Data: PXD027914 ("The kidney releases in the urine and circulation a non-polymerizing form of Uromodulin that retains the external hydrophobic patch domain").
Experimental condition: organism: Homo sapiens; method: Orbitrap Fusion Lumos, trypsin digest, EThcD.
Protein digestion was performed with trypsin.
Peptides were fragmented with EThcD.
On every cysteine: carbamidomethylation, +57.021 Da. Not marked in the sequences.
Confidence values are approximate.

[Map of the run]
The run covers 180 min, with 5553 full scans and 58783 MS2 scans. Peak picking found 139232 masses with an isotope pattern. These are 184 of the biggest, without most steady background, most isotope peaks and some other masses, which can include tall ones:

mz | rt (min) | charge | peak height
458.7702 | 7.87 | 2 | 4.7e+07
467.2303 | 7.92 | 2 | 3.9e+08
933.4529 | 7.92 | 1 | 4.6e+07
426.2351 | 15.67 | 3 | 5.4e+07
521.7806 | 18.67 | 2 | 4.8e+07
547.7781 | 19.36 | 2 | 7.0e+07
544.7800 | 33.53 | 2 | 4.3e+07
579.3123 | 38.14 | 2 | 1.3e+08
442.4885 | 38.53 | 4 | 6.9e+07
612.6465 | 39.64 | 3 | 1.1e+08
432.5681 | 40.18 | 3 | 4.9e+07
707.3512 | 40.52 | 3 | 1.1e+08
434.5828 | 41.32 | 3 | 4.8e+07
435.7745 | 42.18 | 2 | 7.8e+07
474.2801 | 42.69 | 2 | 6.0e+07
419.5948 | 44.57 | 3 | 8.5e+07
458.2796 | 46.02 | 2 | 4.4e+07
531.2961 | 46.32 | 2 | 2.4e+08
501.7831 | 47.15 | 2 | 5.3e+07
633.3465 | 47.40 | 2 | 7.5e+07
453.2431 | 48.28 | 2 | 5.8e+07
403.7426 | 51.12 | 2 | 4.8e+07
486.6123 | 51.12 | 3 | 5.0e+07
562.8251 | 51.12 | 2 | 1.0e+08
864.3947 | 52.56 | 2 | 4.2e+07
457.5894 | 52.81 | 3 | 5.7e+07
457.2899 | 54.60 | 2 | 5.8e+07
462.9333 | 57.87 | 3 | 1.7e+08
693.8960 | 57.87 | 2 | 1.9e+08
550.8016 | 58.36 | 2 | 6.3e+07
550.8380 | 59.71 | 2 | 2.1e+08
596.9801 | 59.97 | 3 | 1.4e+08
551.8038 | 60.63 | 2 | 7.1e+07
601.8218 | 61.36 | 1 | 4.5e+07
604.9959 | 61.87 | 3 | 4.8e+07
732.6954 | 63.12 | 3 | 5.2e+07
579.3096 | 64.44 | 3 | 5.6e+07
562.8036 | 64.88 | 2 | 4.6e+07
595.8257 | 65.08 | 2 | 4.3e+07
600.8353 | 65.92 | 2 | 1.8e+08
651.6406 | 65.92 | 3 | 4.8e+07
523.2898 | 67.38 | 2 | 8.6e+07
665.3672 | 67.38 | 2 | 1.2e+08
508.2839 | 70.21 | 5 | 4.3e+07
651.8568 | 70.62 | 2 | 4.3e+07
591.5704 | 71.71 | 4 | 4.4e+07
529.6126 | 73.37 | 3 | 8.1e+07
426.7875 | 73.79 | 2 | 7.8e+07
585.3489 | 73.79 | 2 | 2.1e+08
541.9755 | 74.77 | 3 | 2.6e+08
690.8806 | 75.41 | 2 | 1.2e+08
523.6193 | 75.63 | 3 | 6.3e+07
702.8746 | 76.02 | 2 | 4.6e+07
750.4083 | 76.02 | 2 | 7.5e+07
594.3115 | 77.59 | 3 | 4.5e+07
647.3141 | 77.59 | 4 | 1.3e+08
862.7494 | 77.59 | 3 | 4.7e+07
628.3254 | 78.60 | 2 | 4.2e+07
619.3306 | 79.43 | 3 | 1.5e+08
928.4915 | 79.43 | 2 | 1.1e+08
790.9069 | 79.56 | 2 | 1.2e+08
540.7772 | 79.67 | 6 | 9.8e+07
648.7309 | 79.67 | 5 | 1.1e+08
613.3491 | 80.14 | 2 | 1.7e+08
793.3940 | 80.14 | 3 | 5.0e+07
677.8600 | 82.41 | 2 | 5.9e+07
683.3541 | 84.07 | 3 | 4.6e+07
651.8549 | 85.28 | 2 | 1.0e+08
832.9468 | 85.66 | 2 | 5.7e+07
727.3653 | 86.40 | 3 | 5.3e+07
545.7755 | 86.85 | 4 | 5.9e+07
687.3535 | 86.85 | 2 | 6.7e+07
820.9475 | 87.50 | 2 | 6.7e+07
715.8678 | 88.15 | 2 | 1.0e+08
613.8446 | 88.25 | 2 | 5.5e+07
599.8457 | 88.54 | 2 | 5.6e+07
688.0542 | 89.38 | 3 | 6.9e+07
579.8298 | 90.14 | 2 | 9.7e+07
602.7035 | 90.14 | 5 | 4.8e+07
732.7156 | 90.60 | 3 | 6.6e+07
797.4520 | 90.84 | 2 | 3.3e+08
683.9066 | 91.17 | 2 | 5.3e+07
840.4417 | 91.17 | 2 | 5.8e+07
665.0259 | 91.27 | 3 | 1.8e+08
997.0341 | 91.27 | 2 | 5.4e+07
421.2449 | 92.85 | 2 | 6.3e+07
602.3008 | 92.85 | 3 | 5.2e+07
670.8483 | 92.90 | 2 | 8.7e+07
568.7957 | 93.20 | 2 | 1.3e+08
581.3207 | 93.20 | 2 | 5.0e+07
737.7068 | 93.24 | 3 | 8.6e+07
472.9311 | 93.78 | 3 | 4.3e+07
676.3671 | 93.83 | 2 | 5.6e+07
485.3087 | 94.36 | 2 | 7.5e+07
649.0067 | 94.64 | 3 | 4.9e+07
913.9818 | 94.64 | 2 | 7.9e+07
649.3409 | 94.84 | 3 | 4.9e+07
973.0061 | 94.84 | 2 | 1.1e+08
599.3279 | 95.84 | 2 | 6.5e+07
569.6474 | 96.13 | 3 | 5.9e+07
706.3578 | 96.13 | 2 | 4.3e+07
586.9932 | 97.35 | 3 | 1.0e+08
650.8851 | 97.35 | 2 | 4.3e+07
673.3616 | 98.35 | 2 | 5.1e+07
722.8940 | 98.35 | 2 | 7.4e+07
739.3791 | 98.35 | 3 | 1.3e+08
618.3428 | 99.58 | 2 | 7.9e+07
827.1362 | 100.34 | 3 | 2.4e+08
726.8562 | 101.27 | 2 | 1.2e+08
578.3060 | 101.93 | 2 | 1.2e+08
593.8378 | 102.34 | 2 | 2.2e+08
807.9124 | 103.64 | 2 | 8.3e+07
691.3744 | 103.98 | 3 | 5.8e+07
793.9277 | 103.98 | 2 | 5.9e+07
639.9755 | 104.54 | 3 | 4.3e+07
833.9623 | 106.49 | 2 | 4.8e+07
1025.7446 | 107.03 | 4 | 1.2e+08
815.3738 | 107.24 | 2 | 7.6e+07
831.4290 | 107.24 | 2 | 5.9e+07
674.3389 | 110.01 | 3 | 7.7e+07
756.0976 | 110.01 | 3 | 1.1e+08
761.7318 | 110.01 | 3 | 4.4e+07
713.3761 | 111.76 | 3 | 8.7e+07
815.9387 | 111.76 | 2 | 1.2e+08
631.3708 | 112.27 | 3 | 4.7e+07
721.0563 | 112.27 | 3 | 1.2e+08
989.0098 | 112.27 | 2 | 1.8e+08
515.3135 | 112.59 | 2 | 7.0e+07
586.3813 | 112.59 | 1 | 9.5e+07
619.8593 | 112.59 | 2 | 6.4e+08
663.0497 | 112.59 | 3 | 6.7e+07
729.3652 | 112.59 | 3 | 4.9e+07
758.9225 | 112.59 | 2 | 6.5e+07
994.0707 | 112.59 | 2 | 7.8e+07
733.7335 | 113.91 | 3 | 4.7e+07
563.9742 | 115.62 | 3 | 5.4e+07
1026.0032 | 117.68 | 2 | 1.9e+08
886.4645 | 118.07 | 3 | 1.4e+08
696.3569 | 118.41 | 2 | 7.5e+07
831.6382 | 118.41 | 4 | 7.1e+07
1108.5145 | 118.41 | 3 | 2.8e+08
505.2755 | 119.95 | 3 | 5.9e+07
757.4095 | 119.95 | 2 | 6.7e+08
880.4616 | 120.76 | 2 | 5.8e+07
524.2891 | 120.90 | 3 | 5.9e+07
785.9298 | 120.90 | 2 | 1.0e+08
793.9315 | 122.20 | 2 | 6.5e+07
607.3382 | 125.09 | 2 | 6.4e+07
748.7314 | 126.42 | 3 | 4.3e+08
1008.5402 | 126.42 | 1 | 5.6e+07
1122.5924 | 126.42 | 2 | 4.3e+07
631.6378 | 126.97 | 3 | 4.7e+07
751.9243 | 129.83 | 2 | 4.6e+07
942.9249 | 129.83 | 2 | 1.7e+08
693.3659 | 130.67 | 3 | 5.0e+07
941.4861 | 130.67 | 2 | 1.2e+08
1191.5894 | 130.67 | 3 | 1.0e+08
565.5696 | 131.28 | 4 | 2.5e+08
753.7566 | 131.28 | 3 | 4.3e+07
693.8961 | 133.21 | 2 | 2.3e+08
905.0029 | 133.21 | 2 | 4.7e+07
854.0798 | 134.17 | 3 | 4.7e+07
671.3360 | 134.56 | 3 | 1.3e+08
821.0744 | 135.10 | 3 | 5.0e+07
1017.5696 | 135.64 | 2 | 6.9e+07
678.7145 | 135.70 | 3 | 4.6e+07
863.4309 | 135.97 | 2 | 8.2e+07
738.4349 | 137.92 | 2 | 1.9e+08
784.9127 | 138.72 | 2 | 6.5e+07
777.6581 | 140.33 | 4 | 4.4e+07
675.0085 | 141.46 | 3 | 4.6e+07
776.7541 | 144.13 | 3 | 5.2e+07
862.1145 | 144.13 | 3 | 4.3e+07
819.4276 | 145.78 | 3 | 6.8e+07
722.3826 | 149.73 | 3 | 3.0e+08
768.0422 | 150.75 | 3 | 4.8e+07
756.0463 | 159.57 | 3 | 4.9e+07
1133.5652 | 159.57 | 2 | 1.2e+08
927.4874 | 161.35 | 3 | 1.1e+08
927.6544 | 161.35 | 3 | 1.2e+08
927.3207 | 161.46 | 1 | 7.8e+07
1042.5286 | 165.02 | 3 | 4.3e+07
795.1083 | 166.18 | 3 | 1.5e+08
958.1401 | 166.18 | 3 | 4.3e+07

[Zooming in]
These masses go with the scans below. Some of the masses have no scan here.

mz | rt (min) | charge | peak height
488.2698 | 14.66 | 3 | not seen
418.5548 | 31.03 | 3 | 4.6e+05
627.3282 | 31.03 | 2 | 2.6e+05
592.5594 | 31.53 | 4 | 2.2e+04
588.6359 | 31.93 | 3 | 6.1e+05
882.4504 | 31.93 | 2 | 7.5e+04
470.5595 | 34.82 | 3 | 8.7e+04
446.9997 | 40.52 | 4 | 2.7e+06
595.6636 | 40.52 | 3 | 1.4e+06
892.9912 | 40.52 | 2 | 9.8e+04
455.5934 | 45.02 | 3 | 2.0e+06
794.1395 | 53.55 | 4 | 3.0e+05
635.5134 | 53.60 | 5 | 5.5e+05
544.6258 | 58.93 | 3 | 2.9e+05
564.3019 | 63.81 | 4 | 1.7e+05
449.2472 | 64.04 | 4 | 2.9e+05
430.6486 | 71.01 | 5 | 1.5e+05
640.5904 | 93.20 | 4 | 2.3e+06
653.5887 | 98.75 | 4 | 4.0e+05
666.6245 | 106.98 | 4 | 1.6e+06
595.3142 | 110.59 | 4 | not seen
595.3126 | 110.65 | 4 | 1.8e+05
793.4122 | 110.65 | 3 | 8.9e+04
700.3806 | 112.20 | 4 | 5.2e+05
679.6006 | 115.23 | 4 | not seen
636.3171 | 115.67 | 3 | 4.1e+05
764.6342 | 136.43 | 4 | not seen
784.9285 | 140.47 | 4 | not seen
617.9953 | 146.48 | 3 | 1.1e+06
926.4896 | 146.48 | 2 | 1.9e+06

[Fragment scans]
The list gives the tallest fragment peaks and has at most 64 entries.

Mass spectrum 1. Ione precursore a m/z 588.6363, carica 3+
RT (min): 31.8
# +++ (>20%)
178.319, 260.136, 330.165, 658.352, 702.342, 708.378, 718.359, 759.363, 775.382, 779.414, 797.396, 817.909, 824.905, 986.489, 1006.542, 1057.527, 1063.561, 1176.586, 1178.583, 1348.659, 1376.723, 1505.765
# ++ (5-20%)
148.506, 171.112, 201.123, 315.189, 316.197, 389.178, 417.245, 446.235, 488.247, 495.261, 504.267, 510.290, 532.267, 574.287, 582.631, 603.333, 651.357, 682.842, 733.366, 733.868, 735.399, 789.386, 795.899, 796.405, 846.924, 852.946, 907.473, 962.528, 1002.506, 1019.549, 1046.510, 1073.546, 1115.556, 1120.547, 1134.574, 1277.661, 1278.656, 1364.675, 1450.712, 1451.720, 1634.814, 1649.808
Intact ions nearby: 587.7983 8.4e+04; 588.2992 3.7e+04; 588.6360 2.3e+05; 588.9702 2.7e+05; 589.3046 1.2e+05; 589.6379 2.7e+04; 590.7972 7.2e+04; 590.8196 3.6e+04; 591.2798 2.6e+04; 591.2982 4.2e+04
Labelled peaks: 504.267 -> y4+, 603.333 -> y5+ +V, 718.359 -> y6+ +D, 775.382 -> y7+ +G, 1002.506 -> y9+ +QV, 1073.546 -> y10+ +A, 1364.675 -> y13+ +HPG, 682.842 -> y13++, 733.366 -> y14++ +T, 797.396 -> y15++ +Q, 260.136 -> z2+ +EK, 389.178 -> z3+ +E, 488.247 -> z4+ +V, 702.342 -> z6+ +DV, 759.363 -> z7+ +G, 986.489 -> z9+ +QV, 1057.527 -> z10+ +A, 1348.659 -> z13+ +HPG, 789.386 -> z15++ +QT, 824.905 -> z16++ +A, 171.112 -> b2+ +VA, 495.261 -> b10++, 316.197 -> c3+ +VAQ, 417.245 -> c4+ +T, 651.357 -> c6+ +HP, 708.378 -> c7+ +G, 779.414 -> c8+ +A, 907.473 -> c9+ +Q, 1006.542 -> c10+ +V, 1063.561 -> c11+ +G, 1178.583 -> c12+ +D, 1277.661 -> c13+ +V, 1376.723 -> c14+ +V, 1505.765 -> c15+ +E, 1634.814 -> c16+ +E, 817.909 -> c16++, 1115.556 -> z11+H+, 1450.712 -> z14+H+, 1649.808 -> z16+H+, 315.189 -> c3-H+, 582.631 -> precursor-H2O+++, 733.868 -> y14++ isotope, 1278.656 -> c13+ isotope, 1451.720 -> z14+H+ isotope
Candidate peptides:
- VAQTHPGAQVGDVVEEK, 0.99

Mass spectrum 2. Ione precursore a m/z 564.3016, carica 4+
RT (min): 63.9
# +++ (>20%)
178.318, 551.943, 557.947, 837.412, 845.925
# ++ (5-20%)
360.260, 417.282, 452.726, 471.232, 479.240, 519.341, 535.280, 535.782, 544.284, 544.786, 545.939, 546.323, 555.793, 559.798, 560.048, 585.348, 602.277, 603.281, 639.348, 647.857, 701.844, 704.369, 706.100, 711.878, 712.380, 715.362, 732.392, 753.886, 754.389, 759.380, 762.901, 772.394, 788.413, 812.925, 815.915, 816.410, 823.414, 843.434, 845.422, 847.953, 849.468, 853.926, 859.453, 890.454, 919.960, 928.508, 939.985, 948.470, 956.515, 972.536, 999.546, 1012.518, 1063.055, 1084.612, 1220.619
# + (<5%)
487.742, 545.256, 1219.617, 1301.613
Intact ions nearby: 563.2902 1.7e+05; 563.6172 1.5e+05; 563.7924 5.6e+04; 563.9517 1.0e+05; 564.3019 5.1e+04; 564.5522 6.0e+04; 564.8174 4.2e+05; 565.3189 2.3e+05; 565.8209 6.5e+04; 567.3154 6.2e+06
Labelled peaks: none
Candidate peptides: unassigned

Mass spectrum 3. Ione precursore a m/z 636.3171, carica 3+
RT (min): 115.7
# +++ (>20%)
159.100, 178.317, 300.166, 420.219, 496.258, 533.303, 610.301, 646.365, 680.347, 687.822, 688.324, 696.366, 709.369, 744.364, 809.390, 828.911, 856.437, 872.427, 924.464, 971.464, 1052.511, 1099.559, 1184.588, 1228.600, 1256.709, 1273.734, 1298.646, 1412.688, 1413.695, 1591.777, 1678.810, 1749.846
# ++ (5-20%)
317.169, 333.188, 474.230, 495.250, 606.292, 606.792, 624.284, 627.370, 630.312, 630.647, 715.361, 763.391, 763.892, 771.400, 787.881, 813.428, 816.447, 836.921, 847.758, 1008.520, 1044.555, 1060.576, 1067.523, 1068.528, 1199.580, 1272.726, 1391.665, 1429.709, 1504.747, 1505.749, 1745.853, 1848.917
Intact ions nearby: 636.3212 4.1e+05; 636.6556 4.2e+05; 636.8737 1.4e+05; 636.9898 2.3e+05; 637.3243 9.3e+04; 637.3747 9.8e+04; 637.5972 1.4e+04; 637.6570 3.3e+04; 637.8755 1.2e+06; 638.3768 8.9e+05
Labelled peaks: 333.188 -> y3+ +SAR, 420.219 -> y4+ +S, 533.303 -> y5+ +L, 696.366 -> y6+ +Y, 1068.528 -> y9+ +DKE, 771.400 -> y13++, 836.921 -> y14++ +M, 159.100 -> z1+ +R, 317.169 -> z3+ +SA, 680.347 -> z6+ +YLS, 809.390 -> z7+ +E, 1052.511 -> z9+ +DK, 1199.580 -> z10+ +F, 1298.646 -> z11+ +V, 1412.688 -> z12+ +N, 763.391 -> z13++ +L, 828.911 -> z14++ +M, 872.427 -> z15++ +S, 606.292 -> b10++, 687.822 -> b11++ +Y, 744.364 -> b12++ +L, 787.881 -> b13++ +S, 496.258 -> c4+, 610.301 -> c5+ +N, 709.369 -> c6+ +V, 856.437 -> c7+ +F, 971.464 -> c8+ +D, 1099.559 -> c9+ +K, 1228.600 -> c10+ +E, 1391.665 -> c11+ +Y, 1504.747 -> c12+ +L, 1591.777 -> c13+ +S, 1678.810 -> c14+ +S, 1749.846 -> c15+ +A, 1413.695 -> z12+H+, 495.250 -> c4-H+, 630.312 -> precursor-H2O+++, 606.792 -> b10++ isotope, 630.647 -> precursor-H2O+++ isotope, 688.324 -> b11++ isotope, 763.892 -> z13++ isotope, 1505.749 -> c12+ isotope
Candidate peptides:
- FSMLNVFDKEYLSSAR, 0.99

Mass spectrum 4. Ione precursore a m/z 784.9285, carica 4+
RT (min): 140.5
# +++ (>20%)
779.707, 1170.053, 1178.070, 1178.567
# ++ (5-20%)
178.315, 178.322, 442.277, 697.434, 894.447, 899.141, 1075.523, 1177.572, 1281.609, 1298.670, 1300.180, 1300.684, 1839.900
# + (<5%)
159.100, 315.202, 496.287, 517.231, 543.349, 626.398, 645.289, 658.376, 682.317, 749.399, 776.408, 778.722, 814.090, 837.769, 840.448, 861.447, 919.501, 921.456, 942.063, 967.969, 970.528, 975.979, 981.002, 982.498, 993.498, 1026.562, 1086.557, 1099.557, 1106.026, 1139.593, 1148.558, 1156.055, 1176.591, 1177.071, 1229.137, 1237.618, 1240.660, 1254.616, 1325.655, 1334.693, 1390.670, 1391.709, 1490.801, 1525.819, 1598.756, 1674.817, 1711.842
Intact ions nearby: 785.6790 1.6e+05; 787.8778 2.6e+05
Labelled peaks: 442.277 -> y4+, 626.398 -> y6+ +AL, 697.434 -> y7+ +A, 1334.693 -> y27++, 159.100 -> z1+ +R, 919.501 -> z19++, 1240.660 -> z25++, 543.349 -> c5+, 658.376 -> c6+ +D, 1300.684 -> c12+, 1229.137 -> c24++, 1300.180 -> c26++ +AA, 840.448 -> y18-H2O++
Candidate peptides:
- IILEGDEVSDVIRTESIGAGASQVAALPAVR, 0.90
Further peaks fit a co-eluting peptide: DQLIADLAEAVDAPK, 2+, precursor 784.91. Ions: 315.202 -> y3+, 1099.557 -> y11+, 1139.593 -> b11+, 1254.616 -> b12+, 1325.655 -> b13+

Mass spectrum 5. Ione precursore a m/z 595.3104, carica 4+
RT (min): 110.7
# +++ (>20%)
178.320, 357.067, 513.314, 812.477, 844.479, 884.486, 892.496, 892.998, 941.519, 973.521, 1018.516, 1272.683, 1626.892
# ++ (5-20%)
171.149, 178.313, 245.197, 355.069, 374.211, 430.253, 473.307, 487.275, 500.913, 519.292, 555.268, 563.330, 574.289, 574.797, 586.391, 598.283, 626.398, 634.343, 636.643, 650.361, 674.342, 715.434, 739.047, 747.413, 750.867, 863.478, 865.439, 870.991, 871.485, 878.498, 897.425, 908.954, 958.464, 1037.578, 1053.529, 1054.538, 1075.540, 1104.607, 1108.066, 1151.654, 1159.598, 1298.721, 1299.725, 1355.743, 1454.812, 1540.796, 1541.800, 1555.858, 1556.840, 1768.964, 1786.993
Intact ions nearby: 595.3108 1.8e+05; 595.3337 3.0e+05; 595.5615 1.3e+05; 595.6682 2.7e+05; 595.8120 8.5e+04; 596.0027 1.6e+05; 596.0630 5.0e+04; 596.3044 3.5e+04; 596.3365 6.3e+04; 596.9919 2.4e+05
Labelled peaks: 473.307 -> y4+, 586.391 -> y5+ +L, 715.434 -> y6+ +E, 878.498 -> y7+ +Y, 1104.607 -> z9+, 865.439 -> z14++, 908.954 -> z15++ +S, 1108.066 -> z18++ +REI, 739.047 -> z18+++, 750.867 -> b12++, 500.913 -> b12+++, 555.268 -> b13+++ +Y, 598.283 -> b14+++ +E, 563.330 -> c4+, 650.361 -> c5+ +S, 574.289 -> c9++, 1018.516 -> c16++, 1075.540 -> c17++ +N
Candidate peptides:
- FREISLSHCQEIYELLNVK, 0.99

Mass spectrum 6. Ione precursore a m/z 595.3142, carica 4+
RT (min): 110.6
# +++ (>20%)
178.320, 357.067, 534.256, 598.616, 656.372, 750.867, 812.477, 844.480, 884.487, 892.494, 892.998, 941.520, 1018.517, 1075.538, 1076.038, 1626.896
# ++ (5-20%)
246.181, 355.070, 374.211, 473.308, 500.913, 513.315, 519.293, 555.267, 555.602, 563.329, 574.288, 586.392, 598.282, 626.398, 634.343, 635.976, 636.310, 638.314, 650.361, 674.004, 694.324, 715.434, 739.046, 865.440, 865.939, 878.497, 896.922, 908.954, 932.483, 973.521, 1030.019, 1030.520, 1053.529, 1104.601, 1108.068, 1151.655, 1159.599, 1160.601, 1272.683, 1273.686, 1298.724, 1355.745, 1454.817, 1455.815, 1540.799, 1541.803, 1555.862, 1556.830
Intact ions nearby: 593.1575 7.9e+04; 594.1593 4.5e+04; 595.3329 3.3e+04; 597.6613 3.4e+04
Same precursor as scan 5 and at about the same time. The peaks in common include scan 5's y5+, y6+, y7+, z9+, z14++, z15++, z18++ and z18+++.
Labelled peaks: 246.181 -> y2+ +VK, 473.308 -> y4+ +LN, 586.392 -> y5+ +L, 715.434 -> y6+ +E, 878.497 -> y7+ +Y, 1104.601 -> z9+, 865.440 -> z14++, 908.954 -> z15++ +S, 1030.019 -> z17++ +EI, 1108.068 -> z18++ +R, 739.046 -> z18+++, 694.324 -> b11++, 750.867 -> b12++ +I, 500.913 -> b12+++, 555.267 -> b13+++ +Y, 896.922 -> b14++ +E, 598.282 -> b14+++, 635.976 -> b15+++ +L, 563.329 -> c4+, 650.361 -> c5+ +S, 574.288 -> c9++, 638.314 -> c10++ +Q, 1018.517 -> c16++, 1075.538 -> c17++ +N, 534.256 -> int. QEIY, 555.602 -> b13+++ isotope, 598.616 -> b14+++ isotope, 636.310 -> b15+++ isotope, 865.939 -> z14++ isotope, 1030.520 -> z17++ isotope, 1076.038 -> c17++ isotope
Candidate peptides:
- FREISLSHCQEIYELLNVK, 0.90

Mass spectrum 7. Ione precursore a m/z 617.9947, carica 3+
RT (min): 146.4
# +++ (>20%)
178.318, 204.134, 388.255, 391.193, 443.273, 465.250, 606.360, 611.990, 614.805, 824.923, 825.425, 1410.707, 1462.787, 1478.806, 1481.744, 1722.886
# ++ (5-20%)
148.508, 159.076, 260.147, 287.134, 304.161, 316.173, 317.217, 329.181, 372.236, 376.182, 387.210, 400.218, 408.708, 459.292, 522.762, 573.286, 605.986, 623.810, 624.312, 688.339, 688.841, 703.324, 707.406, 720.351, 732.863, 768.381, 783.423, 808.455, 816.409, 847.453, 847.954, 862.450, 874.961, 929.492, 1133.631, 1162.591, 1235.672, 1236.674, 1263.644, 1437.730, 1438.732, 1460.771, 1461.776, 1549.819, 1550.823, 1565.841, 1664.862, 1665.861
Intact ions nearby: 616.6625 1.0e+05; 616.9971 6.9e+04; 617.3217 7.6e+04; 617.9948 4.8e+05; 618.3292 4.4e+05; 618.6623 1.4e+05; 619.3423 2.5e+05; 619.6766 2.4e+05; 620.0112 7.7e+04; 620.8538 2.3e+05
Labelled peaks: 204.134 -> y2+ +GK, 317.217 -> y3+ +L, 388.255 -> y4+ +A, 459.292 -> y5+ +A, 606.360 -> y6+ +F, 707.406 -> y7+ +T, 808.455 -> y8+ +T, 1478.806 -> y14+, 1565.841 -> y15+ +S, 783.423 -> y15++, 847.453 -> y16++ +Q, 372.236 -> z4+, 443.273 -> z5+ +A, 1133.631 -> z11+, 1462.787 -> z14+ +SIE, 1549.819 -> z15+ +S, 874.961 -> z17++ +AQ, 159.076 -> b2+ +SA, 287.134 -> b3+ +Q, 703.324 -> b7+, 816.409 -> b8+ +L, 929.492 -> b9+ +L, 304.161 -> c3+ +SAQ, 391.193 -> c4+ +S, 720.351 -> c7+ +SIE, 1162.591 -> c11+, 1263.644 -> c12+ +T, 1410.707 -> c13+ +F, 1481.744 -> c14+ +A, 1665.861 -> c16+ +AL, 1722.886 -> c17+ +G, 1461.776 -> y14-NH3+, 1550.823 -> z15+H+, 1664.862 -> c16-H+, 611.990 -> precursor-H2O+++, 847.954 -> y16++ isotope
Candidate peptides:
- SAQSSIELLDTTFAALGK, 0.99

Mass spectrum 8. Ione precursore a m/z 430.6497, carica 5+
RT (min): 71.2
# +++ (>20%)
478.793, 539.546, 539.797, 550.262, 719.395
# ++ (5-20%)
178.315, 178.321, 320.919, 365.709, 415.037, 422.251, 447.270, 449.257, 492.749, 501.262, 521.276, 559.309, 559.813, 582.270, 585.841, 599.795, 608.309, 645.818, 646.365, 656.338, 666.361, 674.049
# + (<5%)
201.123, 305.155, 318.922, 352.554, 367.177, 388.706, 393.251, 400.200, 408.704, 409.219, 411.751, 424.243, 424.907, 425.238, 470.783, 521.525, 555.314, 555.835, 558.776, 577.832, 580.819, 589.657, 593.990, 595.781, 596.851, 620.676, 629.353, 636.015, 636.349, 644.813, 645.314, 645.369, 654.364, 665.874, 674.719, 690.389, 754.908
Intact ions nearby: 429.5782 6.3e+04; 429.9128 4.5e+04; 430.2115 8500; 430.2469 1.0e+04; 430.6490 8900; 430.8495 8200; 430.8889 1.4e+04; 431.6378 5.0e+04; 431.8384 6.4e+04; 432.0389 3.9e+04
Labelled peaks: none
Candidate peptides: unassigned

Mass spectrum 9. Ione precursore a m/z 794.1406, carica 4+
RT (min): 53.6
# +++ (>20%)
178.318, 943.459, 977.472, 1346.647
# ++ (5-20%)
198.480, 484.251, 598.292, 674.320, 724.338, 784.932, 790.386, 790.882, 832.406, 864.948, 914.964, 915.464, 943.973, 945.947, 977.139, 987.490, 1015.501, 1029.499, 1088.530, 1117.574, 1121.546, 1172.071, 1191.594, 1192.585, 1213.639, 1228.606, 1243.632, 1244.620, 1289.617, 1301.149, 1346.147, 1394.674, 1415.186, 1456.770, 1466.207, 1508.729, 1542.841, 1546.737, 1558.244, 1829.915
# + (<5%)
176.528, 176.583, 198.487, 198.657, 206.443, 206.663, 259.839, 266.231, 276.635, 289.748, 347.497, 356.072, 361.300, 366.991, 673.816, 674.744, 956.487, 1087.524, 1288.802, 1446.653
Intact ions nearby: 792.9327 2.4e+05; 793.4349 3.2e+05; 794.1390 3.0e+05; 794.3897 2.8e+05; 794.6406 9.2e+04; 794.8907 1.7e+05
Labelled peaks: 1228.606 -> y26++, 1087.524 -> z10+, 1446.653 -> z15+, 1029.499 -> z22++, 1121.546 -> z24++ +AI, 1172.071 -> z25++ +T, 1346.147 -> z28++ +NHP, 943.459 -> z29+++ +H, 977.139 -> z30+++ +T, 484.251 -> c4+, 598.292 -> c5+ +N, 832.406 -> c7+ +HP, 1117.574 -> c10+ +TAI, 864.948 -> c17++, 1829.915 -> c18+ +T, 915.464 -> c18++, 943.973 -> c19++ +G, 987.490 -> c20++ +S, 1243.632 -> c25++, 1301.149 -> c26++ +D, 1508.729 -> c31++, 956.487 -> y9-H2O+, 1088.530 -> z10+H+, 977.472 -> z30+++ isotope, 1346.647 -> z28++ isotope
Candidate peptides:
- VETHNHPTAIAPFPGAATGSGGEIRDEGATGR, 0.99

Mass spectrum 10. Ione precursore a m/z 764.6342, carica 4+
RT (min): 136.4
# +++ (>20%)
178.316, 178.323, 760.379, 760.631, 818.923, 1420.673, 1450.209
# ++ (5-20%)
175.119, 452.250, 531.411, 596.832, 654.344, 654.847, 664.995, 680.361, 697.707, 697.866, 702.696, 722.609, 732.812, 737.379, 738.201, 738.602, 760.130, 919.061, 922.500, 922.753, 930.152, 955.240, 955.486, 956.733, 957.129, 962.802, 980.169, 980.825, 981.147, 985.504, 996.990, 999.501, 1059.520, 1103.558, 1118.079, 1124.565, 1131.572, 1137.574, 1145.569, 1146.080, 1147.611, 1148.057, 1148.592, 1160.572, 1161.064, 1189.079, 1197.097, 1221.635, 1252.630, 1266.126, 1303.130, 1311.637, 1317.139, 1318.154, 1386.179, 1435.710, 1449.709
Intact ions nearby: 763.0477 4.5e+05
Labelled peaks: 175.119 -> y1+ +R, 1197.097 -> y21++, 737.379 -> z6+, 596.832 -> z10++, 654.344 -> z11++ +D, 818.923 -> z14++ +EVT, 1189.079 -> z21++, 1303.130 -> z23++ +DL, 957.129 -> z25+++ +TY, 452.250 -> c4+, 680.361 -> c6+ +DL, 1420.673 -> c13+, 996.990 -> c18++, 1160.572 -> c21++ +IVD, 1252.630 -> c23++ +AI, 1449.709 -> c26++ +EHQ, 760.130 -> precursor-H2O++++, 760.379 -> precursor-NH3++++, 654.847 -> z11++ isotope, 760.631 -> precursor-NH3++++ isotope, 1161.064 -> c21++ isotope, 1450.209 -> c26++ isotope
Candidate peptides:
- VATYDLQPEMSAPEVTDKIVDAIEHQR, 0.90

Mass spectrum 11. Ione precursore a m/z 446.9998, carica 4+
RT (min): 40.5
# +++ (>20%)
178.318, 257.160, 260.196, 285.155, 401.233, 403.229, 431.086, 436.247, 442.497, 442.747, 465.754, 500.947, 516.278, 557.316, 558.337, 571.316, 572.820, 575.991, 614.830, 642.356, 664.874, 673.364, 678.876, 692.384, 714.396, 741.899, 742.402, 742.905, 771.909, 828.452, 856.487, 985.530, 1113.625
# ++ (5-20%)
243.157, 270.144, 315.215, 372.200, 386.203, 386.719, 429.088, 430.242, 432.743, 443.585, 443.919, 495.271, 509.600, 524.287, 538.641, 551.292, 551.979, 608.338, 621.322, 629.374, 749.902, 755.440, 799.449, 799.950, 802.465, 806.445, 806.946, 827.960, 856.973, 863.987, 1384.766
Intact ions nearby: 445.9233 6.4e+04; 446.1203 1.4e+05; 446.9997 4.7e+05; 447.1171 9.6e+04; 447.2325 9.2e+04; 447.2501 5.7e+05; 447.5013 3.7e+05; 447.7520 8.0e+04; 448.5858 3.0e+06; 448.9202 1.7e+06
Labelled peaks: 260.196 -> y2+ +IK, 524.287 -> y9++, 664.874 -> y12++ +PAL, 443.585 -> y12+++, 500.947 -> y14+++ +TA, 538.641 -> y15+++ +L, 432.743 -> y17++++ +GG, 430.242 -> z4+, 558.337 -> z5+ +K, 673.364 -> z6+ +D, 401.233 -> z7++ +K, 465.754 -> z8++ +E, 516.278 -> z9++ +T, 572.820 -> z10++ +L, 608.338 -> z11++ +A, 692.384 -> z13++ +AP, 742.905 -> z14++ +T, 799.449 -> z15++ +L, 827.960 -> z16++ +G, 285.155 -> b4+, 386.203 -> b5+ +T, 403.229 -> c5+, 571.316 -> c7+ +AP, 642.356 -> c8+ +A, 755.440 -> c9+ +L, 856.487 -> c10+ +T, 985.530 -> c11+ +E, 1113.625 -> c12+ +K, 557.316 -> c12++, 614.830 -> c13++ +D, 678.876 -> c14++ +K, 714.396 -> c15++ +A, 771.909 -> c16++ +D, 828.452 -> c17++ +I, 742.402 -> y14-NH3++, 802.465 -> z7+H+, 1384.766 -> z13+H+, 257.160 -> a4+, 442.497 -> precursor-H2O++++, 270.144 -> int. TAP, 442.747 -> precursor-H2O++++ isotope, 443.919 -> y12+++ isotope, 799.950 -> z15++ isotope
Candidate peptides:
- GGGLTAPALTEKDKADIK, 0.99

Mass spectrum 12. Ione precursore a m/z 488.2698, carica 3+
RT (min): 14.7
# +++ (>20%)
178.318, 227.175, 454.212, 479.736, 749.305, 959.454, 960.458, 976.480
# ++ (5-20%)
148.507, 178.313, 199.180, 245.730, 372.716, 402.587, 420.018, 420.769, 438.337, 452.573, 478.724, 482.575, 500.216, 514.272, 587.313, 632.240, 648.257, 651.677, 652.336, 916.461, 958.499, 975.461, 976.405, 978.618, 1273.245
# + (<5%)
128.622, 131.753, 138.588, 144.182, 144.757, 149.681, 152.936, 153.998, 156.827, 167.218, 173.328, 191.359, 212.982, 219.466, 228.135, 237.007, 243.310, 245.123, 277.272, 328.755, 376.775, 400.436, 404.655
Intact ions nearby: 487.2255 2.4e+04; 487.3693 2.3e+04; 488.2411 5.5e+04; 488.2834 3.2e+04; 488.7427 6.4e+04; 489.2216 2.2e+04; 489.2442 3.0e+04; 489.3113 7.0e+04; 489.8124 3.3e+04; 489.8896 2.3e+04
Labelled peaks: none
Candidate peptides: unassigned

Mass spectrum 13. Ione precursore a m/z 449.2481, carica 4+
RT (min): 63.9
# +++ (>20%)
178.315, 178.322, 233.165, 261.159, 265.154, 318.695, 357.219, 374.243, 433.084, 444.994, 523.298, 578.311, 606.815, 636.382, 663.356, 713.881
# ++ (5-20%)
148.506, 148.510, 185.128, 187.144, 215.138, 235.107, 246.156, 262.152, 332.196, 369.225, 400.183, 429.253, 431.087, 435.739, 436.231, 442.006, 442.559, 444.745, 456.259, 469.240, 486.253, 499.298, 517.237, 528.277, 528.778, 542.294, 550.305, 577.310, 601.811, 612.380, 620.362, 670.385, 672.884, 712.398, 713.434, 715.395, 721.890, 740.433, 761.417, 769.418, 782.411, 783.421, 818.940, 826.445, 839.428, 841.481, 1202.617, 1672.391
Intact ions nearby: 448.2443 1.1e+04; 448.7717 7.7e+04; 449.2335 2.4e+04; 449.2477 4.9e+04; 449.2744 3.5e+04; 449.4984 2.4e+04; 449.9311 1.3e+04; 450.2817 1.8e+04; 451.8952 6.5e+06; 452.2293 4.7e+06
Labelled peaks: 246.156 -> y2+ +AR, 429.253 -> y7++, 550.305 -> y10++ +GGQ, 721.890 -> y13++ +LTE, 740.433 -> z6+, 841.481 -> z7+ +T, 542.294 -> z10++ +GGQ, 606.815 -> z11++ +E, 713.881 -> z13++ +LT, 782.411 -> z14++ +H, 215.138 -> b2+ +TL, 469.240 -> b9++, 369.225 -> c3+ +TLH, 712.398 -> c6+ +LTE, 769.418 -> c7+ +G, 826.445 -> c8+ +G, 528.277 -> c10++ +QT, 1202.617 -> c11+ +F, 601.811 -> c11++, 783.421 -> c14++ +LIH, 818.940 -> c15++ +A, 187.144 -> a2+, 444.745 -> precursor-H2O++++, 444.994 -> precursor-NH3++++, 374.243 -> int. FLI, 528.778 -> c10++ isotope
Candidate peptides:
- TLHLTEGGQTFLIHAR, 0.98

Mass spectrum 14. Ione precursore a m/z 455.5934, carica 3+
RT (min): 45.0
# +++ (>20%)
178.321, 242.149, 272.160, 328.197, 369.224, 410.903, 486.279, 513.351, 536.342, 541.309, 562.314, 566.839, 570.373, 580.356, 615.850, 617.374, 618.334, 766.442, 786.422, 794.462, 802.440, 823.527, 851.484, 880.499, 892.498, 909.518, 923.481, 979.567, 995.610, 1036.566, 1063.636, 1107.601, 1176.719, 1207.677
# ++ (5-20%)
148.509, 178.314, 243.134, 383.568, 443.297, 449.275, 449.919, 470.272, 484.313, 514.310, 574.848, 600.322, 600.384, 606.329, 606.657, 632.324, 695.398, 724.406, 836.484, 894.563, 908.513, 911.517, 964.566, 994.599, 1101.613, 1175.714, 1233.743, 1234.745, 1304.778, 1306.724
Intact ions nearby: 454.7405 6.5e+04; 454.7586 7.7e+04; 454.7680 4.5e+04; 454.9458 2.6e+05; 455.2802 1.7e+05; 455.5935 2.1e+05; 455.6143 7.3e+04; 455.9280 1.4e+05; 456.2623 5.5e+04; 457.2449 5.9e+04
Labelled peaks: 802.440 -> y7+, 562.314 -> y10++ +ALH, 486.279 -> z4+, 600.322 -> z5+ +N, 786.422 -> z7+ +SV, 923.481 -> z8+ +H, 1036.566 -> z9+ +L, 1107.601 -> z10+ +A, 618.334 -> z11++ +Q, 242.149 -> b2+ +IQ, 443.297 -> c4+, 580.356 -> c5+ +H, 880.499 -> c8+ +SVN, 979.567 -> c9+ +V, 1207.677 -> c11+ +EV, 449.919 -> precursor-NH3+++
Candidate peptides:
- IQALHSVNVEVR, 0.99

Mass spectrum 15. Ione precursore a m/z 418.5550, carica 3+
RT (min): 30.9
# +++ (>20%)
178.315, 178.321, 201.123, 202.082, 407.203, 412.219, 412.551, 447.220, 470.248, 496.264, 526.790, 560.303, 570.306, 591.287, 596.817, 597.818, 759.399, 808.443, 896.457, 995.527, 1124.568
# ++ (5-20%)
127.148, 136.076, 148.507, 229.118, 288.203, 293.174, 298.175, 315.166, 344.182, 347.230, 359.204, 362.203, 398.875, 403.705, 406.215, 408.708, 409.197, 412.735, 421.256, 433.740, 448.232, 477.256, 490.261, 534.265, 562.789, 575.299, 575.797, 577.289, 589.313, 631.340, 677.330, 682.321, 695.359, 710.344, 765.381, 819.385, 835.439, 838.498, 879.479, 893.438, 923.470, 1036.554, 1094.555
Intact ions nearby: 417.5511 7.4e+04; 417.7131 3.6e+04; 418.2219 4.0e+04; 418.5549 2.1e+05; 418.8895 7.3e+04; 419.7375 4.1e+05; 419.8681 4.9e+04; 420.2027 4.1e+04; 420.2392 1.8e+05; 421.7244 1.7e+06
Labelled peaks: 412.735 -> y7++, 470.248 -> y8++ +D, 526.790 -> y9++ +L, 570.306 -> y10++ +S, 359.204 -> z3+ +VEK, 496.264 -> z4+ +H, 695.359 -> z6+ +AQ, 808.443 -> z7+ +L, 923.470 -> z8+ +D, 1036.554 -> z9+ +L, 202.082 -> b2+ +NS, 315.166 -> b3+ +L, 447.220 -> c4+, 560.303 -> c5+ +L, 631.340 -> c6+ +A, 759.399 -> c7+ +Q, 896.457 -> c8+ +H, 995.527 -> c9+ +V, 1124.568 -> c10+ +E, 562.789 -> c10++, 412.551 -> precursor-H2O+++, 201.123 -> int. SL, 229.118 -> int. LD
Candidate peptides:
- NSLDLAQHVEK, 0.99

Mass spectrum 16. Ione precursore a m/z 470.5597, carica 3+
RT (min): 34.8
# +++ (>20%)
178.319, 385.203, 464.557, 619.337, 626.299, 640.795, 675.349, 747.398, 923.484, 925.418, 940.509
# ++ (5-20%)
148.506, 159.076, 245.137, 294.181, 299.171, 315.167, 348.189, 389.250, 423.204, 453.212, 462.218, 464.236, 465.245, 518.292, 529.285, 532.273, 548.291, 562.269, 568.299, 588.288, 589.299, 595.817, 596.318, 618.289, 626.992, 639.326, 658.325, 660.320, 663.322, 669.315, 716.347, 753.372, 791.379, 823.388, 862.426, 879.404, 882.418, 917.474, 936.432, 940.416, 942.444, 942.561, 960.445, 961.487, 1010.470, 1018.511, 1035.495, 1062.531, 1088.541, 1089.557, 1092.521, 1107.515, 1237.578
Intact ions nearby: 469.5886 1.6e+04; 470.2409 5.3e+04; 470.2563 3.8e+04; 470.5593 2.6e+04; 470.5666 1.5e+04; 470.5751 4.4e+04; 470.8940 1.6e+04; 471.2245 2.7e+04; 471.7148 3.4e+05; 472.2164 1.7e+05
Labelled peaks: 562.269 -> y11++, 626.299 -> y12++ +Q, 823.388 -> z9+, 960.445 -> z10+ +H, 1107.515 -> z11+ +F, 618.289 -> z12++ +Q, 159.076 -> b2+ +GT, 588.288 -> c5+, 716.347 -> c7+ +AG, 879.404 -> c8+ +Y, 936.432 -> c9+ +G, 1035.495 -> c10+ +V, 1092.521 -> c11+ +G, 640.795 -> c13++ +MG, 464.557 -> precursor-H2O+++
Candidate peptides:
- GTQFHAGYGVGMGK, 0.99

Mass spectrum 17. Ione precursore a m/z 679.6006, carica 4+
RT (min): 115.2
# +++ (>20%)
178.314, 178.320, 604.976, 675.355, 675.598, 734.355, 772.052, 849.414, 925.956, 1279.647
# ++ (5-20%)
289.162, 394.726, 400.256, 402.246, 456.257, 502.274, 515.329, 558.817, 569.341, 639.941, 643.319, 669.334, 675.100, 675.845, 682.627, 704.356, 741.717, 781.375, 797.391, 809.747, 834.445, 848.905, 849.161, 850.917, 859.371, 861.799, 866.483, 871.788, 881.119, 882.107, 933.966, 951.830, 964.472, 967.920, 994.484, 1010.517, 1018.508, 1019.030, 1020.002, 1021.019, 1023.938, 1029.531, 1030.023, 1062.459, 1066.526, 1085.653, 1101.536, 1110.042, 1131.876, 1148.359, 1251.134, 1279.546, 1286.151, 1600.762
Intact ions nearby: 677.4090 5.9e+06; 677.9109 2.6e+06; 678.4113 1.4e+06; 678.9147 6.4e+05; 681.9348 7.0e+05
Labelled peaks: 289.162 -> y2+ +NR, 933.966 -> y15++, 1600.762 -> z13+, 925.956 -> z15++ +HL, 994.484 -> z16++ +H, 1286.151 -> z23++, 809.747 -> b22+++, 866.483 -> c9+, 502.274 -> c10++ +H, 558.817 -> c11++ +L, 1279.647 -> c23++, 848.905 -> b16-NH3++, 675.100 -> precursor-H2O++++, 675.355 -> precursor-H2O++++ isotope
Candidate peptides:
- QAVISAAAHHLQGWNELDLCLVNR, 0.90

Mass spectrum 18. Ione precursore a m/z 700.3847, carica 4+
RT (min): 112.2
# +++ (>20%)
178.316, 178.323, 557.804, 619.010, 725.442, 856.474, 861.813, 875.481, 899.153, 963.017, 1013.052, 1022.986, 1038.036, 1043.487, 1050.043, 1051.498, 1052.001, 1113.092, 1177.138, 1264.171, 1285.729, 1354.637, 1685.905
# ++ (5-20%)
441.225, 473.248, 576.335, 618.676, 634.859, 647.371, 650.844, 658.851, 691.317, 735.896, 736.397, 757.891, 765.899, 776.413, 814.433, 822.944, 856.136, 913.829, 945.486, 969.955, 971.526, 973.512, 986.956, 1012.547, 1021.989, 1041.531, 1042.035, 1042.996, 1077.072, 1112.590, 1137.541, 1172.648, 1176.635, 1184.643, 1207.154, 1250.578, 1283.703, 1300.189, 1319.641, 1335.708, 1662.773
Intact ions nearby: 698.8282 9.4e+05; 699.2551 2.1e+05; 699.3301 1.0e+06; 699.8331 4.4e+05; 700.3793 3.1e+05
Labelled peaks: 658.851 -> y11++, 765.899 -> y13++ +DV, 618.676 -> y16+++ +PLL, 1184.643 -> y21++, 725.442 -> z7+, 557.804 -> z10++ +YPE, 650.844 -> z11++ +W, 757.891 -> z13++ +DV, 814.433 -> z14++ +L, 963.017 -> z17++ +SPL, 1012.547 -> z18++ +V, 1077.072 -> z19++ +E, 1112.590 -> z20++ +A, 1176.635 -> z21++ +K, 1283.703 -> z23++ +LT, 856.136 -> z23+++, 899.153 -> z24+++ +E, 945.486 -> b9+, 473.248 -> b9++, 634.859 -> b12++ +PLL, 576.335 -> c5+, 647.371 -> c6+ +A, 776.413 -> c7+ +E, 875.481 -> c8+ +V, 1172.648 -> c11+ +SPL, 1285.729 -> c12+ +L, 1685.905 -> c15+ +DVW, 973.512 -> c17++ +YP, 1038.036 -> c18++ +E, 1207.154 -> c21++ +KPI, 1264.171 -> c22++ +N, 619.010 -> y16+++ isotope, 856.474 -> z23+++ isotope, 1013.052 -> z18++ isotope, 1113.092 -> z20++ isotope, 1177.138 -> z21++ isotope
Candidate peptides:
- SELTKAEVSPLLDVWYPEKPINAAK, 0.90

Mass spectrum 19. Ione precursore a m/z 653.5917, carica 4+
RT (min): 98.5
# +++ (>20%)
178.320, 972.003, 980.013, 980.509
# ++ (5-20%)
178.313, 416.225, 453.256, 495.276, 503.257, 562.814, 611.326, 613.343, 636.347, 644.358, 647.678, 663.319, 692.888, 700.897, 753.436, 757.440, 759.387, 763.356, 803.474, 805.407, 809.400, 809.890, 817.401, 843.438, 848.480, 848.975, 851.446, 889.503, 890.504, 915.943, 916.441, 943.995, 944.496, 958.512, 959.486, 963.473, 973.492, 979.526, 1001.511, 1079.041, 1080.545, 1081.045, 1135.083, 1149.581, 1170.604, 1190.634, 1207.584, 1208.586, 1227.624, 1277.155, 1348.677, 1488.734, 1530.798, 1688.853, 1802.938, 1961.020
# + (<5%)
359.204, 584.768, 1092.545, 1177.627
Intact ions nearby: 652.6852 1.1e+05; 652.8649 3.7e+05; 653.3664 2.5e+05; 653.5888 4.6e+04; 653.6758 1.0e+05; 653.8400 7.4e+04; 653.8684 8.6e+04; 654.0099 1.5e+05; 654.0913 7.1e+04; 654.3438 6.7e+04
Labelled peaks: 644.358 -> y11++, 700.897 -> y12++ +L, 757.440 -> y13++ +I, 562.814 -> z10++, 636.347 -> z11++ +F, 692.888 -> z12++ +L, 943.995 -> z16++, 1001.511 -> z17++ +D, 1080.545 -> z19++ +AS, 453.256 -> c4+, 611.326 -> c6+ +AS, 1488.734 -> c13+, 916.441 -> c16++ +EDV, 1135.083 -> c20++, 1170.604 -> c21++ +A, 1227.624 -> c22++ +N, 944.496 -> z16++ isotope, 1081.045 -> z19++ isotope
Candidate peptides:
- LGQHASDTCQILFEDVKVPLANR, 0.99

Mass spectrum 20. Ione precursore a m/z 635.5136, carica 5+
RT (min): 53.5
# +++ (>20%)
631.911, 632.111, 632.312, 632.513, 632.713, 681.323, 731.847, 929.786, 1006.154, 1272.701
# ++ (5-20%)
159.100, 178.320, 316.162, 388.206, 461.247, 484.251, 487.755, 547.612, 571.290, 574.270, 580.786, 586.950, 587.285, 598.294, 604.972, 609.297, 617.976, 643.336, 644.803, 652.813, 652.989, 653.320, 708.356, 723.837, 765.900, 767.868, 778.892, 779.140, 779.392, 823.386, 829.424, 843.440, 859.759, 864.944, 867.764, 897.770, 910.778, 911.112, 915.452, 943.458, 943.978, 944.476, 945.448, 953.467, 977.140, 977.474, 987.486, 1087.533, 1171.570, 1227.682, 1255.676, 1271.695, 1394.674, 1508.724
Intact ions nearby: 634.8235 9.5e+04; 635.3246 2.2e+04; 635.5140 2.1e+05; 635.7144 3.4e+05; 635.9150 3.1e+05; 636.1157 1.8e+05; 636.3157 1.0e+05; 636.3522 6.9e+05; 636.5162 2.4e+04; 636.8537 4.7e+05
Same neutral mass as scan 9, at another charge and at about the same time. The peaks in common include scan 9's c5+, c17++, c19++, c20++, c31++, z10+, z29+++ and z30+++.
Labelled peaks: 461.247 -> y5+, 487.755 -> y9++, 580.786 -> y11++ +GE, 609.297 -> y12++ +G, 652.813 -> y13++ +S, 681.323 -> y14++ +G, 731.847 -> y15++ +T, 586.950 -> y19+++, 159.100 -> z1+ +R, 388.206 -> z4+ +ATG, 574.270 -> z6+ +EG, 1087.533 -> z10+, 644.803 -> z13++ +SGG, 723.837 -> z15++ +TG, 823.386 -> z18++ +GAA, 945.448 -> z20++ +FP, 859.759 -> z27+++, 897.770 -> z28+++ +N, 943.458 -> z29+++ +H, 977.140 -> z30+++ +T, 708.356 -> b13++, 547.612 -> b16+++ +PGA, 571.290 -> b17+++ +A, 604.972 -> b18+++ +T, 652.989 -> b20+++ +GS, 484.251 -> c4+, 598.294 -> c5+ +N, 643.336 -> c12++, 829.424 -> c16++, 864.944 -> c17++ +A, 943.978 -> c19++ +TG, 987.486 -> c20++ +S, 867.764 -> c26+++, 910.778 -> c27+++ +E, 929.786 -> c28+++ +G, 1508.724 -> c31++ +ATG, 1006.154 -> c31+++, 316.162 -> y3-NH3+, 631.911 -> precursor-H2O^5, 632.111 -> precursor-NH3^5, 587.285 -> y19+++ isotope, 632.312 -> precursor-NH3^5 isotope, 632.513 -> precursor-NH3^5 2nd isotope, 632.713 -> precursor-NH3^5 3rd isotope, 653.320 -> b20+++ isotope, 911.112 -> c27+++ isotope, 944.476 -> c19++ isotope, 977.474 -> z30+++ isotope
Candidate peptides:
- VETHNHPTAIAPFPGAATGSGGEIRDEGATGR, 0.99

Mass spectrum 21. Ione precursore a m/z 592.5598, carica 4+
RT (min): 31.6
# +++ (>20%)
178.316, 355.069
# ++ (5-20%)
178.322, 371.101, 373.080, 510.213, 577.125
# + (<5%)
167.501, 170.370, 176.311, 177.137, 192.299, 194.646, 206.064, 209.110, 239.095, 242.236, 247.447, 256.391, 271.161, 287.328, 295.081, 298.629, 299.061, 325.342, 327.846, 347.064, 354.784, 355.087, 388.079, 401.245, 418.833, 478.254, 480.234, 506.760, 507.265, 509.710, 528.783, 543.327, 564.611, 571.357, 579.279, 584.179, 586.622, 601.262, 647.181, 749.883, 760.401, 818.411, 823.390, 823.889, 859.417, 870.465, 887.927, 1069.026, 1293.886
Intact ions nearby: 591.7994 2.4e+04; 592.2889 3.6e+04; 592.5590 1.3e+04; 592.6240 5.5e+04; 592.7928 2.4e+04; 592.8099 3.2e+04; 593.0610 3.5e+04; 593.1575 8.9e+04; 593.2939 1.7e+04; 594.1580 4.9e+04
Labelled peaks: 478.254 -> z9++, 506.760 -> z10++ +G, 749.883 -> z15++, 818.411 -> z16++ +H, 1069.026 -> z21++, 870.465 -> c8+, 760.401 -> c22+++, 507.265 -> z10++ isotope
Candidate peptides:
- LTSTLAEHSSVVNGKAKSPPQES, 0.90

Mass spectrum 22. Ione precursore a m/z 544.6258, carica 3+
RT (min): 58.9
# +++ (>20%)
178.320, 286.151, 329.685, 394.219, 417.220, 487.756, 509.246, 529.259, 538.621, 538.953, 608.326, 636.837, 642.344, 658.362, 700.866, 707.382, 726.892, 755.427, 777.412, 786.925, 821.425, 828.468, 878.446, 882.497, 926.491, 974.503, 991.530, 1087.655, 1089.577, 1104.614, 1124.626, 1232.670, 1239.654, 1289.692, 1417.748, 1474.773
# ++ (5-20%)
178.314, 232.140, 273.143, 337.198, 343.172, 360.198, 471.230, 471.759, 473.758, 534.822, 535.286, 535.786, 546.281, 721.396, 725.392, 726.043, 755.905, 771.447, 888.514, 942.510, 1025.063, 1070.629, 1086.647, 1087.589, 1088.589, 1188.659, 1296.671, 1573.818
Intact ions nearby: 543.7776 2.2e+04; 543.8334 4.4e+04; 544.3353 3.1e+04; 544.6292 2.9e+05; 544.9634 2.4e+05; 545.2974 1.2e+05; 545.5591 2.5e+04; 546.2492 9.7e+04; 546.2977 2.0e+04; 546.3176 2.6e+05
Labelled peaks: 232.140 -> y2+ +GR, 360.198 -> y3+ +Q, 417.220 -> y4+ +G, 273.143 -> y5++ +Q, 658.362 -> y6+ +L, 329.685 -> y6++, 771.447 -> y7+ +L, 828.468 -> y8+ +G, 942.510 -> y9+ +N, 471.759 -> y9++, 529.259 -> z5+, 642.344 -> z6+ +L, 755.427 -> z7+ +L, 926.491 -> z9+ +NG, 1124.626 -> z11+ +VV, 1239.654 -> z12+ +D, 1296.671 -> z13+ +G, 726.892 -> z14++ +R, 974.503 -> b9+, 487.756 -> b9++, 1087.589 -> b10+ +L, 636.837 -> b12++ +QG, 700.866 -> b13++ +Q, 337.198 -> c2+ +YR, 394.219 -> c3+ +G, 509.246 -> c4+ +D, 707.382 -> c6+ +VV, 821.425 -> c7+ +N, 878.446 -> c8+ +G, 991.530 -> c9+ +L, 1104.614 -> c10+ +L, 1232.670 -> c11+ +Q, 1289.692 -> c12+ +G, 1417.748 -> c13+ +Q, 1474.773 -> c14+ +G, 343.172 -> y3-NH3+, 535.786 -> b10-NH3++, 538.621 -> precursor-H2O+++, 538.953 -> precursor-NH3+++, 1088.589 -> b10+ isotope
Candidate peptides:
- YRGDVVNGLLQGQGR, 0.99

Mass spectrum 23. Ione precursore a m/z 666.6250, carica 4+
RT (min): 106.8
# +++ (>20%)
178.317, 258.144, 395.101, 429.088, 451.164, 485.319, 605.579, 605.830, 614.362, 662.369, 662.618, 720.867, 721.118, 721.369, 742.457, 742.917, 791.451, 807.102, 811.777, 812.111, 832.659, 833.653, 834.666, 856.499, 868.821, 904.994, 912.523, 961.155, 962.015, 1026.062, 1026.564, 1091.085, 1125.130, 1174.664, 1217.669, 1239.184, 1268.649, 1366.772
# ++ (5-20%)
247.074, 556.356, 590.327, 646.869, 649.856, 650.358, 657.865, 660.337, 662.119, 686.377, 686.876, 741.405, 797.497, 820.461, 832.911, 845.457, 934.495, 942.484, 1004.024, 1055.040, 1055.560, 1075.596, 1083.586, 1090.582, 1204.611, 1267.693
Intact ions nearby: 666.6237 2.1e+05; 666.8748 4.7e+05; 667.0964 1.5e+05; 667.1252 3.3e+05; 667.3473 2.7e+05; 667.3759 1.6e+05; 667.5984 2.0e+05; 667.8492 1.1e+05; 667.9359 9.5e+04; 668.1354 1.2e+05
Labelled peaks: 657.865 -> y12++, 686.377 -> y13++ +G, 742.917 -> y14++ +I, 614.362 -> z6+, 742.457 -> z7+ +K, 856.499 -> z8+ +N, 649.856 -> z12++, 791.451 -> z15++ +LIG, 934.495 -> z18++ +DNG, 1090.582 -> z21++ +AIQ, 811.777 -> z23+++ +RP, 590.327 -> b11++, 646.869 -> b12++ +I, 485.319 -> c4+, 556.356 -> c5+ +A, 797.497 -> c7+ +IQ, 912.523 -> c8+ +D, 1026.564 -> c9+ +N, 1083.586 -> c10+ +G, 1366.772 -> c13+ +LIG, 741.405 -> c14++ +D, 904.994 -> c17++ +LVD, 962.015 -> c18++ +N, 1026.062 -> c19++ +K, 1075.596 -> c20++ +V, 1125.130 -> c21++ +V, 1174.664 -> c22++ +V, 1239.184 -> c23++ +E, 1267.693 -> c24++ +G, 662.119 -> precursor-H2O++++, 662.369 -> precursor-NH3++++, 650.358 -> z12++ isotope, 662.618 -> precursor-NH3++++ isotope, 686.876 -> y13++ isotope, 812.111 -> z23+++ isotope, 1091.085 -> z21++ isotope
Candidate peptides:
- TIRPAIQDNGLIGDLVDNKVVVEGK, 0.99

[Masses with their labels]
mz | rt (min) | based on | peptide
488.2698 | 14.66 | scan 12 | unlabelled
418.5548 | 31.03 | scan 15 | NSLDLAQHVEK
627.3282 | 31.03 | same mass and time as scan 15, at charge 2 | NSLDLAQHVEK
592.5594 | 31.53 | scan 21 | LTSTLAEHSSVVNGKAKSPPQES
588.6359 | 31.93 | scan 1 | VAQTHPGAQVGDVVEEK
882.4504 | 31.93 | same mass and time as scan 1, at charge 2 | VAQTHPGAQVGDVVEEK
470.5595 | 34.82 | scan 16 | GTQFHAGYGVGMGK
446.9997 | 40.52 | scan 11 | GGGLTAPALTEKDKADIK
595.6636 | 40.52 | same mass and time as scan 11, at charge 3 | GGGLTAPALTEKDKADIK
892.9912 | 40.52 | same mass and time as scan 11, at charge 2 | GGGLTAPALTEKDKADIK
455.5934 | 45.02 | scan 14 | IQALHSVNVEVR
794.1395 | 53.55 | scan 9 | VETHNHPTAIAPFPGAATGSGGEIRDEGATGR
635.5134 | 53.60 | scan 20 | VETHNHPTAIAPFPGAATGSGGEIRDEGATGR
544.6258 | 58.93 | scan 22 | YRGDVVNGLLQGQGR
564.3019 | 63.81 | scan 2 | unlabelled
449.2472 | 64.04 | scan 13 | TLHLTEGGQTFLIHAR
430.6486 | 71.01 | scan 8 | unlabelled
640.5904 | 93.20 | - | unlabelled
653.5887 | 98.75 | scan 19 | LGQHASDTCQILFEDVKVPLANR
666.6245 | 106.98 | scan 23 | TIRPAIQDNGLIGDLVDNKVVVEGK
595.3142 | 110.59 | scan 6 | FREISLSHCQEIYELLNVK
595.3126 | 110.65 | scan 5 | FREISLSHCQEIYELLNVK
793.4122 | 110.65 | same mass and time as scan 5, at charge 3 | FREISLSHCQEIYELLNVK
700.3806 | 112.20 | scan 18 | SELTKAEVSPLLDVWYPEKPINAAK
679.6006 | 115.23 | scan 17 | QAVISAAAHHLQGWNELDLCLVNR
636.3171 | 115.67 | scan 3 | FSMLNVFDKEYLSSAR
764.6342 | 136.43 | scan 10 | VATYDLQPEMSAPEVTDKIVDAIEHQR
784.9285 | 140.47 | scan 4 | IILEGDEVSDVIRTESIGAGASQVAALPAVR
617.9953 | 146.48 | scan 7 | SAQSSIELLDTTFAALGK
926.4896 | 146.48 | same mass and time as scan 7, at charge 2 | SAQSSIELLDTTFAALGK